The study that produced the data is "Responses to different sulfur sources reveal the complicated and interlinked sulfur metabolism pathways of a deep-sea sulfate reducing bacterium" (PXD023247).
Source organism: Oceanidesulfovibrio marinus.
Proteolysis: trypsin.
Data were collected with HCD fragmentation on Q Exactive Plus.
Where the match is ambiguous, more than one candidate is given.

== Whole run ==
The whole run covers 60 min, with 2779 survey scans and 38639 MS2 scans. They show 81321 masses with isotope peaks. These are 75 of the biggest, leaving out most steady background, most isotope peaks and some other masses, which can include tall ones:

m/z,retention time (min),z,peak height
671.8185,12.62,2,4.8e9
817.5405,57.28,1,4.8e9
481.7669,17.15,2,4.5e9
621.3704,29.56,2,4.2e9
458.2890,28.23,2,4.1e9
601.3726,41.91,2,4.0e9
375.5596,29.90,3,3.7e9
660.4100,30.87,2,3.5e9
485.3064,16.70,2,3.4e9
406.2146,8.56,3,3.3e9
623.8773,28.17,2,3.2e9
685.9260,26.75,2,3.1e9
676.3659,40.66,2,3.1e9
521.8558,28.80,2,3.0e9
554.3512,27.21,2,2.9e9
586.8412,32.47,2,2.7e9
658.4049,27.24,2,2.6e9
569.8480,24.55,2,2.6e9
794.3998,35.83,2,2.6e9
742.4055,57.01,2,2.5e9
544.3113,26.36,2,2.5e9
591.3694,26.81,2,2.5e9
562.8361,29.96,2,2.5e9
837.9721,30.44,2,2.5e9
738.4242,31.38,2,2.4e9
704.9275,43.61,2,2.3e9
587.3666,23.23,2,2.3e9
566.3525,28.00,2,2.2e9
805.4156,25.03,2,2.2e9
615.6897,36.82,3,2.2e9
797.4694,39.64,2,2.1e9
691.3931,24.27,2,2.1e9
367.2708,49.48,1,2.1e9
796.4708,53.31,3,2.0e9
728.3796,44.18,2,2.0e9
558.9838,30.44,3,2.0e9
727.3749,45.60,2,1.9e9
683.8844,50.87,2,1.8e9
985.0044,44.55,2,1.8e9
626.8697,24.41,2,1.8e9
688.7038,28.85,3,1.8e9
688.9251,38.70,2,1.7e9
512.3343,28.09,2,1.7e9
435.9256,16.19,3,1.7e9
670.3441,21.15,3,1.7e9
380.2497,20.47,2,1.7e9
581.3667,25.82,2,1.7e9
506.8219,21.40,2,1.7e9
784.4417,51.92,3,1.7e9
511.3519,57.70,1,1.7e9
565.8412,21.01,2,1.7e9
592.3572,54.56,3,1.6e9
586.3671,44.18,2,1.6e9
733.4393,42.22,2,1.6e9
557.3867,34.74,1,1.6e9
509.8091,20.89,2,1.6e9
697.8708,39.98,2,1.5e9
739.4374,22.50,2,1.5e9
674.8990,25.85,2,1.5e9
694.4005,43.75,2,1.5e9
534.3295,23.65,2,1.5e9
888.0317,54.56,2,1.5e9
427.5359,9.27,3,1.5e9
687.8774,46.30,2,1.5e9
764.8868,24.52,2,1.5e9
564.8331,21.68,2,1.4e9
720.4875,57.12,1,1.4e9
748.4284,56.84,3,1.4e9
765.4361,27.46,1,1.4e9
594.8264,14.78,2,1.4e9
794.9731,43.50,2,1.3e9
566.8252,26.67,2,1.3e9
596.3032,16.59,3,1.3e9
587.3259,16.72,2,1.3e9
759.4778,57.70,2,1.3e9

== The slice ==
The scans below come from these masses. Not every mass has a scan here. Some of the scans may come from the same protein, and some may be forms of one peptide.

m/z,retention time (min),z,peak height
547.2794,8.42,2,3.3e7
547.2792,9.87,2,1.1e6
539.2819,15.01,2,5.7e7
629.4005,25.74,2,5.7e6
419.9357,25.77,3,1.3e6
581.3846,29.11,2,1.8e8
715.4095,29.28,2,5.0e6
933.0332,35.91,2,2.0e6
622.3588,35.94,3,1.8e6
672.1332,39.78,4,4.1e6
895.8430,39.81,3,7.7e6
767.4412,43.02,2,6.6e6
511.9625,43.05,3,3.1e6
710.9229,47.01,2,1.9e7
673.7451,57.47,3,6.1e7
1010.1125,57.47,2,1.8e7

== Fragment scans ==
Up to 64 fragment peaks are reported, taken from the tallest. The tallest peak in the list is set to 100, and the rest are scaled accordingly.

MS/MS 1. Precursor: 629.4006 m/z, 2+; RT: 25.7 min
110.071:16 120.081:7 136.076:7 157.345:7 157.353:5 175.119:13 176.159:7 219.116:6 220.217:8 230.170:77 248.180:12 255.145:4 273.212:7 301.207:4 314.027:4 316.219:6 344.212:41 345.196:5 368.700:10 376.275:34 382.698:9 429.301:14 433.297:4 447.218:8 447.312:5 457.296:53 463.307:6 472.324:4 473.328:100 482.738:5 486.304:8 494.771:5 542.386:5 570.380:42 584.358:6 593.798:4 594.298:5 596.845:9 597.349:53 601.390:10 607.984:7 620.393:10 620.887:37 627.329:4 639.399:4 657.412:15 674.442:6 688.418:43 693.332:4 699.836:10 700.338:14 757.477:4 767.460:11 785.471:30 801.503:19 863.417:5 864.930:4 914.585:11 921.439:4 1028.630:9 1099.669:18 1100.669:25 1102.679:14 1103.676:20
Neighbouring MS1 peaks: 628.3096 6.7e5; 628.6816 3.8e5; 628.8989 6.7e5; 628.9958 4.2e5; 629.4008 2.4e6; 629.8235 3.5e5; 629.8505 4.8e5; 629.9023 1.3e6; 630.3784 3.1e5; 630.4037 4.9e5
Annotation: 376.28 -> y(1) +K(tmt) | 473.33 -> y(2) +P | 601.39 -> y(3) +Q | 688.42 -> y(4) +S | 801.50 -> y(5) +I | 914.59 -> y(6) +L | 344.21 -> b(1) +(tmt)-N | 457.30 -> b(2) +L | 570.38 -> b(3) +I | 657.41 -> b(4) +S | 785.47 -> b(5) +Q | 584.36 -> y(3)-17 | 639.40 -> b(4)-18 | 767.46 -> b(5)-18 | 316.22 -> a(1) | 429.30 -> a(2) | 542.39 -> a(3) | 757.48 -> a(5) | 620.39 -> parent-18^2+ | 620.89 -> parent-17^2+ | 230.17 -> tag ion
What it could be:
#1 (tmt)-NLISQPK(tmt) (0.99)
From: Glycosyltransferase family 2 protein (E8L03_13030, A0ABX6NI17)

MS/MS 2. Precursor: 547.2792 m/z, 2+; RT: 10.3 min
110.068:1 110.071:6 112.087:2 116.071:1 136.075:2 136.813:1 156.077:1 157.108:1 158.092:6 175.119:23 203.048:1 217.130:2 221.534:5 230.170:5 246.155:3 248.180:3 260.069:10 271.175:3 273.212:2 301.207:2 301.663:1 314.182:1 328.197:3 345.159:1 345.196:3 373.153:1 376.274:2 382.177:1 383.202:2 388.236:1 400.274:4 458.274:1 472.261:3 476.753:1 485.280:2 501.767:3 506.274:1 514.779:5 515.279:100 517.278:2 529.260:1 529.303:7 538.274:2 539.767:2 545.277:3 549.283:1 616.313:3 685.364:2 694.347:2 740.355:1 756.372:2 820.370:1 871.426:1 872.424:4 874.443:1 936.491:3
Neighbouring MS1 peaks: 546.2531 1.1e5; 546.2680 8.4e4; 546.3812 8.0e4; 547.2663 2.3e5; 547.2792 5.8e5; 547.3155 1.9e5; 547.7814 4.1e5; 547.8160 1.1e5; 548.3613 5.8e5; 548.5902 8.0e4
Annotation: 175.12 -> y(1) +R | 549.28 -> y(5) | 345.20 -> b(1) +(tmt)-D | 545.28 -> b(3) +AE | 616.31 -> b(4) +A | 820.37 -> b(6) +M(ox)G | 157.11 -> y(1)-18 | 158.09 -> y(1)-17 | 314.18 -> y(3)-17 | 485.28 -> y(5)-64 | 685.36 -> y(7)-64 | 756.37 -> b(6)-64 | 388.24 -> a(2) | 517.28 -> a(3) | 515.28 -> parent-64^2+ | 538.27 -> parent-18^2+ | 112.09 -> immonium R-17 | 230.17 -> tag ion
What it could be:
#1 (tmt)-DAEAM(ox)GVR (0.99)
From: TIGR01777 family protein (E8L03_17015, A0ABX6NIP3)

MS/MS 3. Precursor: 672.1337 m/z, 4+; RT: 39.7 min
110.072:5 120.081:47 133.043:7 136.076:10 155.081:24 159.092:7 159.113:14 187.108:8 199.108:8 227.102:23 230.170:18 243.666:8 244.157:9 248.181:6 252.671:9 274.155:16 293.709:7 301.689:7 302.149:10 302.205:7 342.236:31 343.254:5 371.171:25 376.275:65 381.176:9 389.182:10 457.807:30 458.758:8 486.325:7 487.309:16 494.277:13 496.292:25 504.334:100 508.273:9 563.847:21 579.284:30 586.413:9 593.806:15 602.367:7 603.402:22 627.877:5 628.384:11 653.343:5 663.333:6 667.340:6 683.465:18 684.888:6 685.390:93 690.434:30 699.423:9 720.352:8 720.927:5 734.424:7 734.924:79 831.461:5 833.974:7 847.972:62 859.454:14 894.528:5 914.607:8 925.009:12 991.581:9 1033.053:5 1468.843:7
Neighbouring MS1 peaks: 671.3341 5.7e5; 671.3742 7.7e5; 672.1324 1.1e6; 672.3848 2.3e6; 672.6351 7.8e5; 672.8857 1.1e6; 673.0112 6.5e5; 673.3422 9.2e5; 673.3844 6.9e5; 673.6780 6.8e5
Annotation: 376.28 -> y(1) +K(tmt) | 504.33 -> y(2) +Q | 252.67 -> y(2)^2+ | 603.40 -> y(3) +V | 302.21 -> y(3)^2+ | 690.43 -> y(4) +S | 894.53 -> y(6) +GF | 991.58 -> y(7) +P | 496.29 -> y(7)^2+ | 343.25 -> b(1) +(tmt)-L | 914.61 -> b(4) +VK(tmt)D | 457.81 -> b(4)^2+ | 563.85 -> b(6)^2+ +PD | 627.88 -> b(7)^2+ +Q | 685.39 -> b(8)^2+ +D | 1468.84 -> b(9) +V | 734.92 -> b(9)^2+ | 847.97 -> b(11)^2+ +PE | 925.01 -> b(13)^2+ +PG | 486.33 -> y(2)-18 | 487.31 -> y(2)-17 | 244.16 -> y(2)-17^2+ | 1033.05 -> b(15)-18^2+ | 155.08 -> int. PG | 159.11 -> int. SV-28 | 187.11 -> int. SV | 199.11 -> int. PE-28 | 227.10 -> int. PE | 302.15 -> int. PGF | 381.18 -> int. PEPG | 389.18 -> int. PGFS | 120.08 -> immonium F | 230.17 -> tag ion
What it could be:
#1 (tmt)-LVK(tmt)DPDQDVPEPGFSVQK(tmt) (0.99)
From: Type I-C CRISPR-associated protein Cas8c/Csd1 (cas8c, A0ABX6NI11)

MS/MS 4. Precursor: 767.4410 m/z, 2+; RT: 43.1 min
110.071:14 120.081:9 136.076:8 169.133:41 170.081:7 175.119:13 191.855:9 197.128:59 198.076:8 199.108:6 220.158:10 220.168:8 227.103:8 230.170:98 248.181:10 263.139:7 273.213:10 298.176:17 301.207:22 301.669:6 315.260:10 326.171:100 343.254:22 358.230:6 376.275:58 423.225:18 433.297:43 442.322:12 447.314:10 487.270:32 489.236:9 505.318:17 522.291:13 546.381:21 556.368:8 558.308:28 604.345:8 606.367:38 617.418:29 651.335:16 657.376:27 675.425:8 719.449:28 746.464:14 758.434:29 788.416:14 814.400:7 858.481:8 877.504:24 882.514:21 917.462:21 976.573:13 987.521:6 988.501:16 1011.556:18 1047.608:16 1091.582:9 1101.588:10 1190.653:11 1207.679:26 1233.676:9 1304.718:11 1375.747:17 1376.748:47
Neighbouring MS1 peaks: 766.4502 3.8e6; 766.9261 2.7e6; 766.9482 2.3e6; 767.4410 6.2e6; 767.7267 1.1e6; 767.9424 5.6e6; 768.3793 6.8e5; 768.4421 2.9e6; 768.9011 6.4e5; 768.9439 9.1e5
Annotation: 376.28 -> y(1) +K(tmt) | 433.30 -> y(2) +G | 546.38 -> y(3) +L | 617.42 -> y(4) +A | 746.46 -> y(5) +E | 877.50 -> y(6) +M | 976.57 -> y(7) +V | 1047.61 -> y(8) +A | 1233.68 -> y(10) +GE | 301.21 -> b(1) +(tmt)-A | 358.23 -> b(2) +G | 487.27 -> b(3) +E | 558.31 -> b(4) +A | 657.38 -> b(5) +V | 788.42 -> b(6) +M | 917.46 -> b(7) +E | 988.50 -> b(8) +A | 1101.59 -> b(9) +L | 273.21 -> a(1) | 758.43 -> parent-18^2+ | 230.17 -> tag ion
What it could be:
#1 (tmt)-AGEAVMEALGK(tmt) (0.99)
From: TIGR01777 family protein (E8L03_17015, A0ABX6NIP3)

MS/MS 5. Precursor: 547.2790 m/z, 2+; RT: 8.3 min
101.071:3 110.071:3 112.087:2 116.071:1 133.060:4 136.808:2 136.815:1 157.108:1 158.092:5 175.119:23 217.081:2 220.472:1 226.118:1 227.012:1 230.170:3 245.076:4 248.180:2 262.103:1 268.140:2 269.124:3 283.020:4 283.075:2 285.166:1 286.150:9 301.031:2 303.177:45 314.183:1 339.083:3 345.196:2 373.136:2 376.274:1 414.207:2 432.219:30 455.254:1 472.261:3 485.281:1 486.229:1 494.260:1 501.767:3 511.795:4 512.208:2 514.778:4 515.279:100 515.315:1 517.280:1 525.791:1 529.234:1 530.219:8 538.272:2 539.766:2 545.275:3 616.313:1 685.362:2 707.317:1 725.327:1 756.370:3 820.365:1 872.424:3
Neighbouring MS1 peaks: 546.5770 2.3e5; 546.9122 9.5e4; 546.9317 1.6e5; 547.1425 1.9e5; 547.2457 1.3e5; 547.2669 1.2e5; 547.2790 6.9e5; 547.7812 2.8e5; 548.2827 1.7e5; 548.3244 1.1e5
The same precursor as scan 2, but 2 min earlier. Shared peaks include scan 2's b(1), b(3), b(4), b(6) and y(1).
Annotation: 175.12 -> y(1) +R | 345.20 -> b(1) +(tmt)-D | 545.28 -> b(3) +AE | 616.31 -> b(4) +A | 820.37 -> b(6) +M(ox)G | 157.11 -> y(1)-18 | 158.09 -> y(1)-17 | 314.18 -> y(3)-17 | 485.28 -> y(5)-64 | 685.36 -> y(7)-64 | 756.37 -> b(6)-64 | 517.28 -> a(3) | 515.28 -> parent-64^2+ | 538.27 -> parent-18^2+ | 112.09 -> immonium R-17 | 230.17 -> tag ion
What it could be:
#1 (tmt)-DAEAM(ox)GVR (0.90)
From: TIGR01777 family protein (E8L03_17015, A0ABX6NIP3)

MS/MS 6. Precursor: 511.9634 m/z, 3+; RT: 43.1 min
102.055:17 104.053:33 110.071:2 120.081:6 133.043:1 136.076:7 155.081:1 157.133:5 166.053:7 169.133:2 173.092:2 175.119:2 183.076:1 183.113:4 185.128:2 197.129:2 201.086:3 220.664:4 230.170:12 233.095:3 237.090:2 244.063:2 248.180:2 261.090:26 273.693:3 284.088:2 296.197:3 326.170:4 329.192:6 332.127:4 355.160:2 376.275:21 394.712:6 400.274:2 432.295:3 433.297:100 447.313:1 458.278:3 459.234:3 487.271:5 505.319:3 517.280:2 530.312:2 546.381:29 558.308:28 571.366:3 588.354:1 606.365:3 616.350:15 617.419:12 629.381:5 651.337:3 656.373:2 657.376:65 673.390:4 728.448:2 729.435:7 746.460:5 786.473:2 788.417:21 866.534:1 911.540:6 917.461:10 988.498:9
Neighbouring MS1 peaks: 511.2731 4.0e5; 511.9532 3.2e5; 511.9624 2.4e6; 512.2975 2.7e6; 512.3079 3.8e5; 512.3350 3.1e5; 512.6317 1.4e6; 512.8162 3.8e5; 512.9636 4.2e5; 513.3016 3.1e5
The same neutral mass as scan 4, at another charge and at about the same time. The peaks in common include that scan's b(6), b(7), b(8), y(1), y(2), y(3), y(4) and y(5).
Annotation: 376.28 -> y(1) +K(tmt) | 433.30 -> y(2) +G | 546.38 -> y(3) +L | 273.69 -> y(3)^2+ | 617.42 -> y(4) +A | 746.46 -> y(5) +E | 487.27 -> b(3) +(tmt)-AGE | 558.31 -> b(4) +A | 657.38 -> b(5) +V | 788.42 -> b(6) +M | 917.46 -> b(7) +E | 988.50 -> b(8) +A | 728.45 -> y(5)-18 | 729.44 -> y(5)-17 | 530.31 -> a(4) | 629.38 -> a(5) | 157.13 -> int. AL-28 | 173.09 -> int. EA-28 | 183.08 -> int. EA-18 | 185.13 -> int. AL | 201.09 -> int. EA | 233.10 -> int. ME-28 | 261.09 -> int. ME | 332.13 -> int. MEA | 102.06 -> immonium E | 104.05 -> immonium M | 230.17 -> tag ion
What it could be:
#1 (tmt)-AGEAVMEALGK(tmt) (0.99)
From: TIGR01777 family protein (E8L03_17015, A0ABX6NIP3)

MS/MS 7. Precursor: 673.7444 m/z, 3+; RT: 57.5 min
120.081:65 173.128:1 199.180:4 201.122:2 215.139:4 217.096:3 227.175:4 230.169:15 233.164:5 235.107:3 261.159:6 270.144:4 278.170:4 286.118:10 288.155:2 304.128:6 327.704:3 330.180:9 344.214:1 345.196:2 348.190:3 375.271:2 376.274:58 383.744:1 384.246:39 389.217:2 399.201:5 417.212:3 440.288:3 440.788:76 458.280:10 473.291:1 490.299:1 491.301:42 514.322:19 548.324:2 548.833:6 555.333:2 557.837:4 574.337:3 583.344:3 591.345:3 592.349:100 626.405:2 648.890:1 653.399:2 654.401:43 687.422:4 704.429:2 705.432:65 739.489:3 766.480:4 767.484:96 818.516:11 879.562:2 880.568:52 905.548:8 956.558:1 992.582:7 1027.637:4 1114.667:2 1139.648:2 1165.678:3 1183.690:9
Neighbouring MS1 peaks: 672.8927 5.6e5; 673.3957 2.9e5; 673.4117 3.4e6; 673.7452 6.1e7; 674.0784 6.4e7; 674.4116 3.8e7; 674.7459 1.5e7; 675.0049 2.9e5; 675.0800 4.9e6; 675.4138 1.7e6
Annotation: 376.27 -> y(1) +K(tmt) | 491.30 -> y(2) +D | 592.35 -> y(3) +T | 705.43 -> y(4) +I | 818.52 -> y(5) +L | 905.55 -> y(6) +S | 992.58 -> y(7) +S | 1139.65 -> y(8) +F | 345.20 -> b(1) +(tmt)-D | 458.28 -> b(2) +L | 555.33 -> b(3) +P | 654.40 -> b(4) +V | 767.48 -> b(5) +I | 880.57 -> b(6) +L | 1027.64 -> b(7) +F | 1114.67 -> b(8) +S | 473.29 -> y(2)-18 | 574.34 -> y(3)-18 | 687.42 -> y(4)-18 | 344.21 -> y(4)-18^2+ | 1183.69 -> b(9)-18 | 626.41 -> a(4) | 739.49 -> a(5) | 173.13 -> int. SL-28 | 199.18 -> int. IL-28 | 201.12 -> int. SL | 215.14 -> int. IT | 217.10 -> int. FS-18 | 227.18 -> int. IL | 233.16 -> int. LF-28 | 235.11 -> int. FS | 261.16 -> int. LF | 270.14 -> int. SSL-18 | 288.16 -> int. SSL | 330.18 -> int. LFS-18 | 348.19 -> int. LFS | 120.08 -> immonium F | 230.17 -> tag ion
What it could be:
#1 (tmt)-DLPVILFSSLITDK(tmt) (0.99)
From: Chemotaxis protein CheV (E8L03_12295, A0ABX6NHC1)

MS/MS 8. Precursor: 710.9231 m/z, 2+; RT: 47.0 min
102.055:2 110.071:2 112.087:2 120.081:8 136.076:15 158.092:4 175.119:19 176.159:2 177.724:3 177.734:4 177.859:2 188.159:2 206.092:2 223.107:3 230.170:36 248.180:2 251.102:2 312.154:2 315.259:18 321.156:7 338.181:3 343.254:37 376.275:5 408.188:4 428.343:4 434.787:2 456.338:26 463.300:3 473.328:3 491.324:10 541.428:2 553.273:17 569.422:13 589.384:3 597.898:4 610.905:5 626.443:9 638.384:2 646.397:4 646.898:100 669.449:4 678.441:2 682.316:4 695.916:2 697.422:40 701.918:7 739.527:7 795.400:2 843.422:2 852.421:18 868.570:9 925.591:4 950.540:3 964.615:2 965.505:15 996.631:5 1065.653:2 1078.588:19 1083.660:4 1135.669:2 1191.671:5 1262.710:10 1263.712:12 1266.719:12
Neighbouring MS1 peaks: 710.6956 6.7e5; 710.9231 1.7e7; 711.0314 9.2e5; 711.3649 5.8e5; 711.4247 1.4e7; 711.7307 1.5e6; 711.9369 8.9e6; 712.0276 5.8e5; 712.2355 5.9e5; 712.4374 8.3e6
Annotation: 175.12 -> y(1) +R | 338.18 -> y(2) +Y | 553.27 -> y(5) +GAS | 682.32 -> y(6) +E | 795.40 -> y(7) +I | 852.42 -> y(8) +G | 965.51 -> y(9) +L | 1078.59 -> y(10) +L | 343.25 -> b(1) +(tmt)-L | 456.34 -> b(2) +L | 569.42 -> b(3) +L | 626.44 -> b(4) +G | 739.53 -> b(5) +I | 868.57 -> b(6) +E | 925.59 -> b(7) +G | 996.63 -> b(8) +A | 1083.66 -> b(9) +S | 158.09 -> y(1)-17 | 321.16 -> y(2)-17 | 408.19 -> y(3)-17 | 1065.65 -> b(9)-18 | 315.26 -> a(1) | 428.34 -> a(2) | 541.43 -> a(3) | 701.92 -> parent-18^2+ | 223.11 -> int. SY-28 | 251.10 -> int. SY | 102.06 -> immonium E | 112.09 -> immonium R-17 | 136.08 -> immonium Y | 230.17 -> tag ion
What it could be:
#1 (tmt)-LLLGIEGASYR (0.99)
From: Methylated-DNA--protein-cysteine methyltransferase (DQK91_04580, A0A6P1ZLX9)

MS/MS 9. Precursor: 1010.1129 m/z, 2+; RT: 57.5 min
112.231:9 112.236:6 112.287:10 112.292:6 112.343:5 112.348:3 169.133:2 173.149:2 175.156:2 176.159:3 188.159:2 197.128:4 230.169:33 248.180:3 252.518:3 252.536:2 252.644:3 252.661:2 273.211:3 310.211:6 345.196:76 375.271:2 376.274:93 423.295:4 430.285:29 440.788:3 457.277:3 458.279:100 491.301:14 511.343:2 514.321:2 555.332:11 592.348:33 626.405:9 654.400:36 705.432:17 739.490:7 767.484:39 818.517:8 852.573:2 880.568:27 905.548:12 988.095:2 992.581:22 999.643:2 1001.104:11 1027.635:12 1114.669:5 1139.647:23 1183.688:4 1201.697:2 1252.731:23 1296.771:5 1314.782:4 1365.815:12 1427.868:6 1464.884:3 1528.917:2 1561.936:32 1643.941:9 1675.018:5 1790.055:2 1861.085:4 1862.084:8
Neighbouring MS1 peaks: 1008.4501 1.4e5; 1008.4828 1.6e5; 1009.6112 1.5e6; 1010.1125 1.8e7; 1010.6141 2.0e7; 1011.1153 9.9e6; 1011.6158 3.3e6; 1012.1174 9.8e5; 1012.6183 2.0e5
Same neutral mass as scan 7, in a different charge state and at about the same time. Recurring here: scan 7's y(1), y(2), y(3), y(4), y(5), y(6), y(7) and y(8).
Annotation: 376.27 -> y(1) +K(tmt) | 491.30 -> y(2) +D | 592.35 -> y(3) +T | 705.43 -> y(4) +I | 818.52 -> y(5) +L | 905.55 -> y(6) +S | 992.58 -> y(7) +S | 1139.65 -> y(8) +F | 1252.73 -> y(9) +L | 1365.82 -> y(10) +I | 1464.88 -> y(11) +V | 1561.94 -> y(12) +P | 1675.02 -> y(13) +L | 345.20 -> b(1) +(tmt)-D | 458.28 -> b(2) +L | 555.33 -> b(3) +P | 654.40 -> b(4) +V | 767.48 -> b(5) +I | 880.57 -> b(6) +L | 1027.64 -> b(7) +F | 1114.67 -> b(8) +S | 1201.70 -> b(9) +S | 1314.78 -> b(10) +L | 1427.87 -> b(11) +I | 1528.92 -> b(12) +T | 1643.94 -> b(13) +D | 1183.69 -> b(9)-18 | 1296.77 -> b(10)-18 | 430.29 -> a(2) | 626.41 -> a(4) | 739.49 -> a(5) | 852.57 -> a(6) | 999.64 -> a(7) | 1001.10 -> parent-18^2+ | 169.13 -> int. PV-28 | 197.13 -> int. PV | 310.21 -> int. LPV | 423.30 -> int. LPVI | 230.17 -> tag ion
What it could be:
#1 (tmt)-DLPVILFSSLITDK(tmt) (0.99)
From: Chemotaxis protein CheV (E8L03_12295, A0ABX6NHC1)

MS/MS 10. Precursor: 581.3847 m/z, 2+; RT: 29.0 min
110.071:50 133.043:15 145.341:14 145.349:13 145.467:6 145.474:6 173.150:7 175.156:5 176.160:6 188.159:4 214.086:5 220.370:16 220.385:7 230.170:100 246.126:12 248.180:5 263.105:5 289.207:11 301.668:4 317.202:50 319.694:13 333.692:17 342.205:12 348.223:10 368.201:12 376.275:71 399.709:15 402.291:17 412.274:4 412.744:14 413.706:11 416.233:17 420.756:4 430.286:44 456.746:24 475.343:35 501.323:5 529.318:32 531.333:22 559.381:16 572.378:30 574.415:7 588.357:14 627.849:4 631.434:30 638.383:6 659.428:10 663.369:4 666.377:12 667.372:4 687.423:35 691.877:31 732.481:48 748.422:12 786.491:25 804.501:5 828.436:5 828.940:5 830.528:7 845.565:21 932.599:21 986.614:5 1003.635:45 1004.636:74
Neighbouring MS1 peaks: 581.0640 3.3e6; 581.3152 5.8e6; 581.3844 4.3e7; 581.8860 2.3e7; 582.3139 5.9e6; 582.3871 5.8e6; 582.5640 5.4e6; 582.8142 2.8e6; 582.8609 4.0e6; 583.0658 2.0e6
Annotation: 376.28 -> y(1) +K(tmt) | 475.34 -> y(2) +V | 574.42 -> y(3) +V | 631.43 -> y(4) +G | 732.48 -> y(5) +T | 845.57 -> y(6) +I | 317.20 -> b(1) +(tmt)-S | 430.29 -> b(2) +I | 531.33 -> b(3) +T | 588.36 -> b(4) +G | 687.42 -> b(5) +V | 786.49 -> b(6) +V | 412.27 -> b(2)-18 | 289.21 -> a(1) | 402.29 -> a(2) | 659.43 -> a(5) | 572.38 -> parent-18^2+ | 230.17 -> tag ion
What it could be:
#1 (tmt)-SITGVVK(tmt) (0.99)
From: Chemotaxis protein CheV (E8L03_12295, A0ABX6NHC1)

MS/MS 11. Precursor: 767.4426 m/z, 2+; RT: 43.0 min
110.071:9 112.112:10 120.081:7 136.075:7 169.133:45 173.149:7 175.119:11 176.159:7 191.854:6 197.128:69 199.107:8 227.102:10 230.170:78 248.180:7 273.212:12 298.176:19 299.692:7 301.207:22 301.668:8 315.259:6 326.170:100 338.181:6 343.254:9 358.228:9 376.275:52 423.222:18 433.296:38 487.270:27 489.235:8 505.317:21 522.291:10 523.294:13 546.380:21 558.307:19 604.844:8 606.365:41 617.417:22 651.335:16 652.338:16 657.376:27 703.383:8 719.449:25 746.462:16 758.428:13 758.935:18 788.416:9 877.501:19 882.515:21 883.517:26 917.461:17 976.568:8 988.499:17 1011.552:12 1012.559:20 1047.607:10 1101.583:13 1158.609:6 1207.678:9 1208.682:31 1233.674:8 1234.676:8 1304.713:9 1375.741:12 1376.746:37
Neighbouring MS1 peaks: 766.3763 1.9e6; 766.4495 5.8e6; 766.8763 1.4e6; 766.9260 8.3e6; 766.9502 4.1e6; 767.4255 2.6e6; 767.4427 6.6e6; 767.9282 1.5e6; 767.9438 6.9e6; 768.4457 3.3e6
Same neutral mass as scan 6, in a different charge state and at about the same time. The peaks in common include that scan's b(6), b(7), b(8), y(1), y(2), y(3), y(4) and y(5).
Annotation: 376.28 -> y(1) +K(tmt) | 433.30 -> y(2) +G | 546.38 -> y(3) +L | 617.42 -> y(4) +A | 746.46 -> y(5) +E | 877.50 -> y(6) +M | 976.57 -> y(7) +V | 1047.61 -> y(8) +A | 1233.67 -> y(10) +GE | 301.21 -> b(1) +(tmt)-A | 358.23 -> b(2) +G | 487.27 -> b(3) +E | 558.31 -> b(4) +A | 657.38 -> b(5) +V | 788.42 -> b(6) +M | 917.46 -> b(7) +E | 988.50 -> b(8) +A | 1101.58 -> b(9) +L | 1158.61 -> b(10) +G | 273.21 -> a(1) | 758.43 -> parent-18^2+ | 230.17 -> tag ion | 758.94 -> parent-18^2+ isotope | 1234.68 -> y(10) isotope
What it could be:
#1 (tmt)-AGEAVMEALGK(tmt) (0.99)
From: TIGR01777 family protein (E8L03_17015, A0ABX6NIP3)

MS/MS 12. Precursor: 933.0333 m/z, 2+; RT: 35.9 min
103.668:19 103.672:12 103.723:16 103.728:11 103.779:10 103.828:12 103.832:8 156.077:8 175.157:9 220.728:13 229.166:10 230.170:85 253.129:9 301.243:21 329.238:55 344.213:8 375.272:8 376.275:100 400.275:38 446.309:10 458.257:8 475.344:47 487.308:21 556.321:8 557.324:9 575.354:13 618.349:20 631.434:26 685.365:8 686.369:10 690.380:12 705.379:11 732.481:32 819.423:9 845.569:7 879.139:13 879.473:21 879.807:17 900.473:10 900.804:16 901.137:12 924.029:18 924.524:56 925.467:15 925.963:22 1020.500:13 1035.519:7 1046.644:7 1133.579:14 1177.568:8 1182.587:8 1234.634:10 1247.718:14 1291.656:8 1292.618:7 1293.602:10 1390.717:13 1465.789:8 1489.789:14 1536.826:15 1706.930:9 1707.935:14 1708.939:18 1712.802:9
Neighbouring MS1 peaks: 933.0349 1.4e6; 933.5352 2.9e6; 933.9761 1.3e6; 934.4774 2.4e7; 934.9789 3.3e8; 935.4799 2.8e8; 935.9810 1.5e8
Compared with scan 10, the neutral mass is about 703.30 Da heavier. The peaks in common include that scan's y(1), y(2), y(4), y(5) and y(6). Moved by the same mass: that scan's b(1) to 1020.50 (b(8) here), b(2) to 1133.58 (b(9) here), b(3) to 1234.63 (b(10) here), b(4) to 1291.66 (b(11) here), b(5) to 1390.72 (b(12) here).
Annotation: 376.28 -> y(1) +K(tmt) | 475.34 -> y(2) +V | 631.43 -> y(4) +GV | 732.48 -> y(5) +T | 845.57 -> y(6) +I | 1046.64 -> y(8) +NS | 1247.72 -> y(10) +SN | 1465.79 -> y(12) +SM | 1536.83 -> y(13) +A | 329.24 -> b(1) +(tmt)-V | 400.28 -> b(2) +A | 487.31 -> b(3) +S | 618.35 -> b(4) +M | 705.38 -> b(5) +S | 819.42 -> b(6) +N | 1020.50 -> b(8) +NS | 1133.58 -> b(9) +I | 1234.63 -> b(10) +T | 1291.66 -> b(11) +G | 1390.72 -> b(12) +V | 1489.79 -> b(13) +V | 301.24 -> a(1) | 924.03 -> parent-18^2+ | 924.52 -> parent-17^2+ | 230.17 -> tag ion
What it could be:
#1 (tmt)-VASMSNNSITGVVK(tmt) (0.99)
From: Chemotaxis protein CheV (E8L03_12295, A0ABX6NHC1)

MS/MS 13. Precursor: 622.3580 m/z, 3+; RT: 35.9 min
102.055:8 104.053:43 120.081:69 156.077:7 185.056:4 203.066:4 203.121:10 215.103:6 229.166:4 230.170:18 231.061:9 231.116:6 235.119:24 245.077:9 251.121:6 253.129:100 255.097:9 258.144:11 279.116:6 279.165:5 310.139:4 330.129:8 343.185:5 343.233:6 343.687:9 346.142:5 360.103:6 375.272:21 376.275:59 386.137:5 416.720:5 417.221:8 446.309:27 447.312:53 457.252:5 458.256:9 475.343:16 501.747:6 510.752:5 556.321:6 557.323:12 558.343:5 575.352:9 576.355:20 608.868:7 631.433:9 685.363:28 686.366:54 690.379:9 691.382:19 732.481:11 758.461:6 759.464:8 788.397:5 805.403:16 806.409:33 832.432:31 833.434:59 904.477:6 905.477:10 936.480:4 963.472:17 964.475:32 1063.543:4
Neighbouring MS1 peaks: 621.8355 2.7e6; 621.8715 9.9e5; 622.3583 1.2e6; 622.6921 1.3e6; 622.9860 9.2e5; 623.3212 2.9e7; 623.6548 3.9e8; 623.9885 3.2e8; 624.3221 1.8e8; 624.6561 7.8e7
Same neutral mass as scan 12, at another charge and at about the same time. The peaks in common include scan 12's y(1), y(2), y(4) and y(5).
Annotation: 376.28 -> y(1) +K(tmt) | 475.34 -> y(2) +V | 631.43 -> y(4) +GV | 732.48 -> y(5) +T | 104.05 -> immonium M | 230.17 -> tag ion
What it could be:
#1 (tmt)-VASMSNNSITGVVK(tmt) (0.70)
From: Chemotaxis protein CheV (E8L03_12295, A0ABX6NHC1), if the peptide is right

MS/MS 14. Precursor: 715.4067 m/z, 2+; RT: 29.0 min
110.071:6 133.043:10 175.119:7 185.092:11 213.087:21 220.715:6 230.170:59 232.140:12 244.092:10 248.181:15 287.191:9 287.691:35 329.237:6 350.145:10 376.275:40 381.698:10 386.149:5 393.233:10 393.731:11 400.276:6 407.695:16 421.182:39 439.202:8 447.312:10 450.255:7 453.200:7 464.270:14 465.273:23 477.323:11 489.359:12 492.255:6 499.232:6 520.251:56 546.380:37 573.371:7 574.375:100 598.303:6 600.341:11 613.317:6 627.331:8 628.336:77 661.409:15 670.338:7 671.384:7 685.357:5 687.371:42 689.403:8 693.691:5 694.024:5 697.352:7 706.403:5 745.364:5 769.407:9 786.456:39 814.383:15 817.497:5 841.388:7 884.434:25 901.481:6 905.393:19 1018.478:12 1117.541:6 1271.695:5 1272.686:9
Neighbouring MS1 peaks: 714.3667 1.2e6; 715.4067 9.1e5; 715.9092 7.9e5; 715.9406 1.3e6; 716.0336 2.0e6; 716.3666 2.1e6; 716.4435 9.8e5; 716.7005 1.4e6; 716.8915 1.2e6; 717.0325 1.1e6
Annotation: 376.28 -> y(1) +K(tmt) | 447.31 -> y(2) +A | 546.38 -> y(3) +V | 661.41 -> y(4) +N(deam) | 817.50 -> y(6) +GV | 287.19 -> b(1) +(tmt)-G | 450.26 -> b(2) +Y | 613.32 -> b(3) +Y | 670.34 -> b(4) +G | 769.41 -> b(5) +V | 884.43 -> b(6) +N(deam) | 706.40 -> parent-18^2+ | 230.17 -> tag ion
What it could be:
#1 (tmt)-GYYGVN(deam)VAK(tmt) (0.99)
From: Chemotaxis protein CheV (E8L03_12295, A0ABX6NHC1)

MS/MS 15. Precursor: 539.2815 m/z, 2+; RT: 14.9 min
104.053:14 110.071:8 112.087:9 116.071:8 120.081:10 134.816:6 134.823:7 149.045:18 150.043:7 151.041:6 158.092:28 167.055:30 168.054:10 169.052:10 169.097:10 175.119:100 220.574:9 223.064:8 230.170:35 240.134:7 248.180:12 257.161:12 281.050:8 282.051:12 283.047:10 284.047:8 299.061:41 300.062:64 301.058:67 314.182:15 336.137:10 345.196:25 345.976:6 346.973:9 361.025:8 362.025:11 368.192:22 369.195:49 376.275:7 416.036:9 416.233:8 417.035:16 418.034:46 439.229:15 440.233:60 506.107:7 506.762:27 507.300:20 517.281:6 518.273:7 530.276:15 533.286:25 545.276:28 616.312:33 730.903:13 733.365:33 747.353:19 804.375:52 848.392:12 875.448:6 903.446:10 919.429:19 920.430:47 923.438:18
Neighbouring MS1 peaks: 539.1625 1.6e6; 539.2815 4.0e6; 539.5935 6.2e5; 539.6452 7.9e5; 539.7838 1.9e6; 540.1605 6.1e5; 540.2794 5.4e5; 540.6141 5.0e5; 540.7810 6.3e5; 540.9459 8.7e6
Compared with scan 5, this peptide measures about 15.99 Da lighter. The peaks in common include scan 5's b(1), b(3), b(4) and y(1). Moved by the same mass: that scan's b(6) to 804.38.
Annotation: 175.12 -> y(1) +R | 533.29 -> y(5) | 733.37 -> y(7) +AE | 345.20 -> b(1) +(tmt)-D | 416.23 -> b(2) +A | 545.28 -> b(3) +E | 616.31 -> b(4) +A | 747.35 -> b(5) +M | 804.38 -> b(6) +G | 903.45 -> b(7) +V | 158.09 -> y(1)-17 | 257.16 -> y(2)-17 | 314.18 -> y(3)-17 | 517.28 -> a(3) | 875.45 -> a(7) | 530.28 -> parent-18^2+ | 104.05 -> immonium M | 112.09 -> immonium R-17 | 230.17 -> tag ion
What it could be:
#1 (tmt)-DAEAMGVR (0.99)
From: TIGR01777 family protein (E8L03_17015, A0ABX6NIP3)

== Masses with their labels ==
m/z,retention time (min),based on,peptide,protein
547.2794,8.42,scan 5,(tmt)-DAEAM(ox)GVR,TIGR01777 family protein (A0ABX6NIP3)
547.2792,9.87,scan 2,(tmt)-DAEAM(ox)GVR,TIGR01777 family protein (A0ABX6NIP3)
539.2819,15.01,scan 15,(tmt)-DAEAMGVR,TIGR01777 family protein (A0ABX6NIP3)
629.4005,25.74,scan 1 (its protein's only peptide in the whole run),(tmt)-NLISQPK(tmt),Glycosyltransferase family 2 protein (A0ABX6NI17) (rests on one peptide)
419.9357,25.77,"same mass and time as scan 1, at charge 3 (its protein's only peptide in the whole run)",(tmt)-NLISQPK(tmt),Glycosyltransferase family 2 protein (A0ABX6NI17) (rests on one peptide)
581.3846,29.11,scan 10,(tmt)-SITGVVK(tmt),Chemotaxis protein CheV (A0ABX6NHC1)
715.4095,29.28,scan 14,(tmt)-GYYGVN(deam)VAK(tmt),Chemotaxis protein CheV (A0ABX6NHC1)
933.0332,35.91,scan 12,(tmt)-VASMSNNSITGVVK(tmt),Chemotaxis protein CheV (A0ABX6NHC1)
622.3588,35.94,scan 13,(tmt)-VASMSNNSITGVVK(tmt) (uncertain),"Chemotaxis protein CheV (A0ABX6NHC1), if the peptide is right"
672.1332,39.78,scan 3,(tmt)-LVK(tmt)DPDQDVPEPGFSVQK(tmt),cas8c
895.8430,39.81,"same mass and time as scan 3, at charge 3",(tmt)-LVK(tmt)DPDQDVPEPGFSVQK(tmt),cas8c
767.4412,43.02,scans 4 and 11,(tmt)-AGEAVMEALGK(tmt),TIGR01777 family protein (A0ABX6NIP3)
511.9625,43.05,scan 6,(tmt)-AGEAVMEALGK(tmt),TIGR01777 family protein (A0ABX6NIP3)
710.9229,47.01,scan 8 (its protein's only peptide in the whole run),(tmt)-LLLGIEGASYR,Methylated-DNA--protein-cysteine methyltransferase (A0A6P1ZLX9) (rests on one peptide)
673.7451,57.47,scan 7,(tmt)-DLPVILFSSLITDK(tmt),Chemotaxis protein CheV (A0ABX6NHC1)
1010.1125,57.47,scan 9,(tmt)-DLPVILFSSLITDK(tmt),Chemotaxis protein CheV (A0ABX6NHC1)

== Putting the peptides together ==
- Scans 2, 4, 5, 6, 11 and 15: 2 peptides of TIGR01777 family protein (E8L03_17015, A0ABX6NIP3). These scans cover residues 106-116 and 164-171 of its 313 residues.
- Scans 7, 9, 10, 12 and 14: 4 peptides of Chemotaxis protein CheV (E8L03_12295, A0ABX6NHC1). These scans cover residues 36-44, 132-145 and 269-282 of its 321 residues. Scan 13 may belong here too.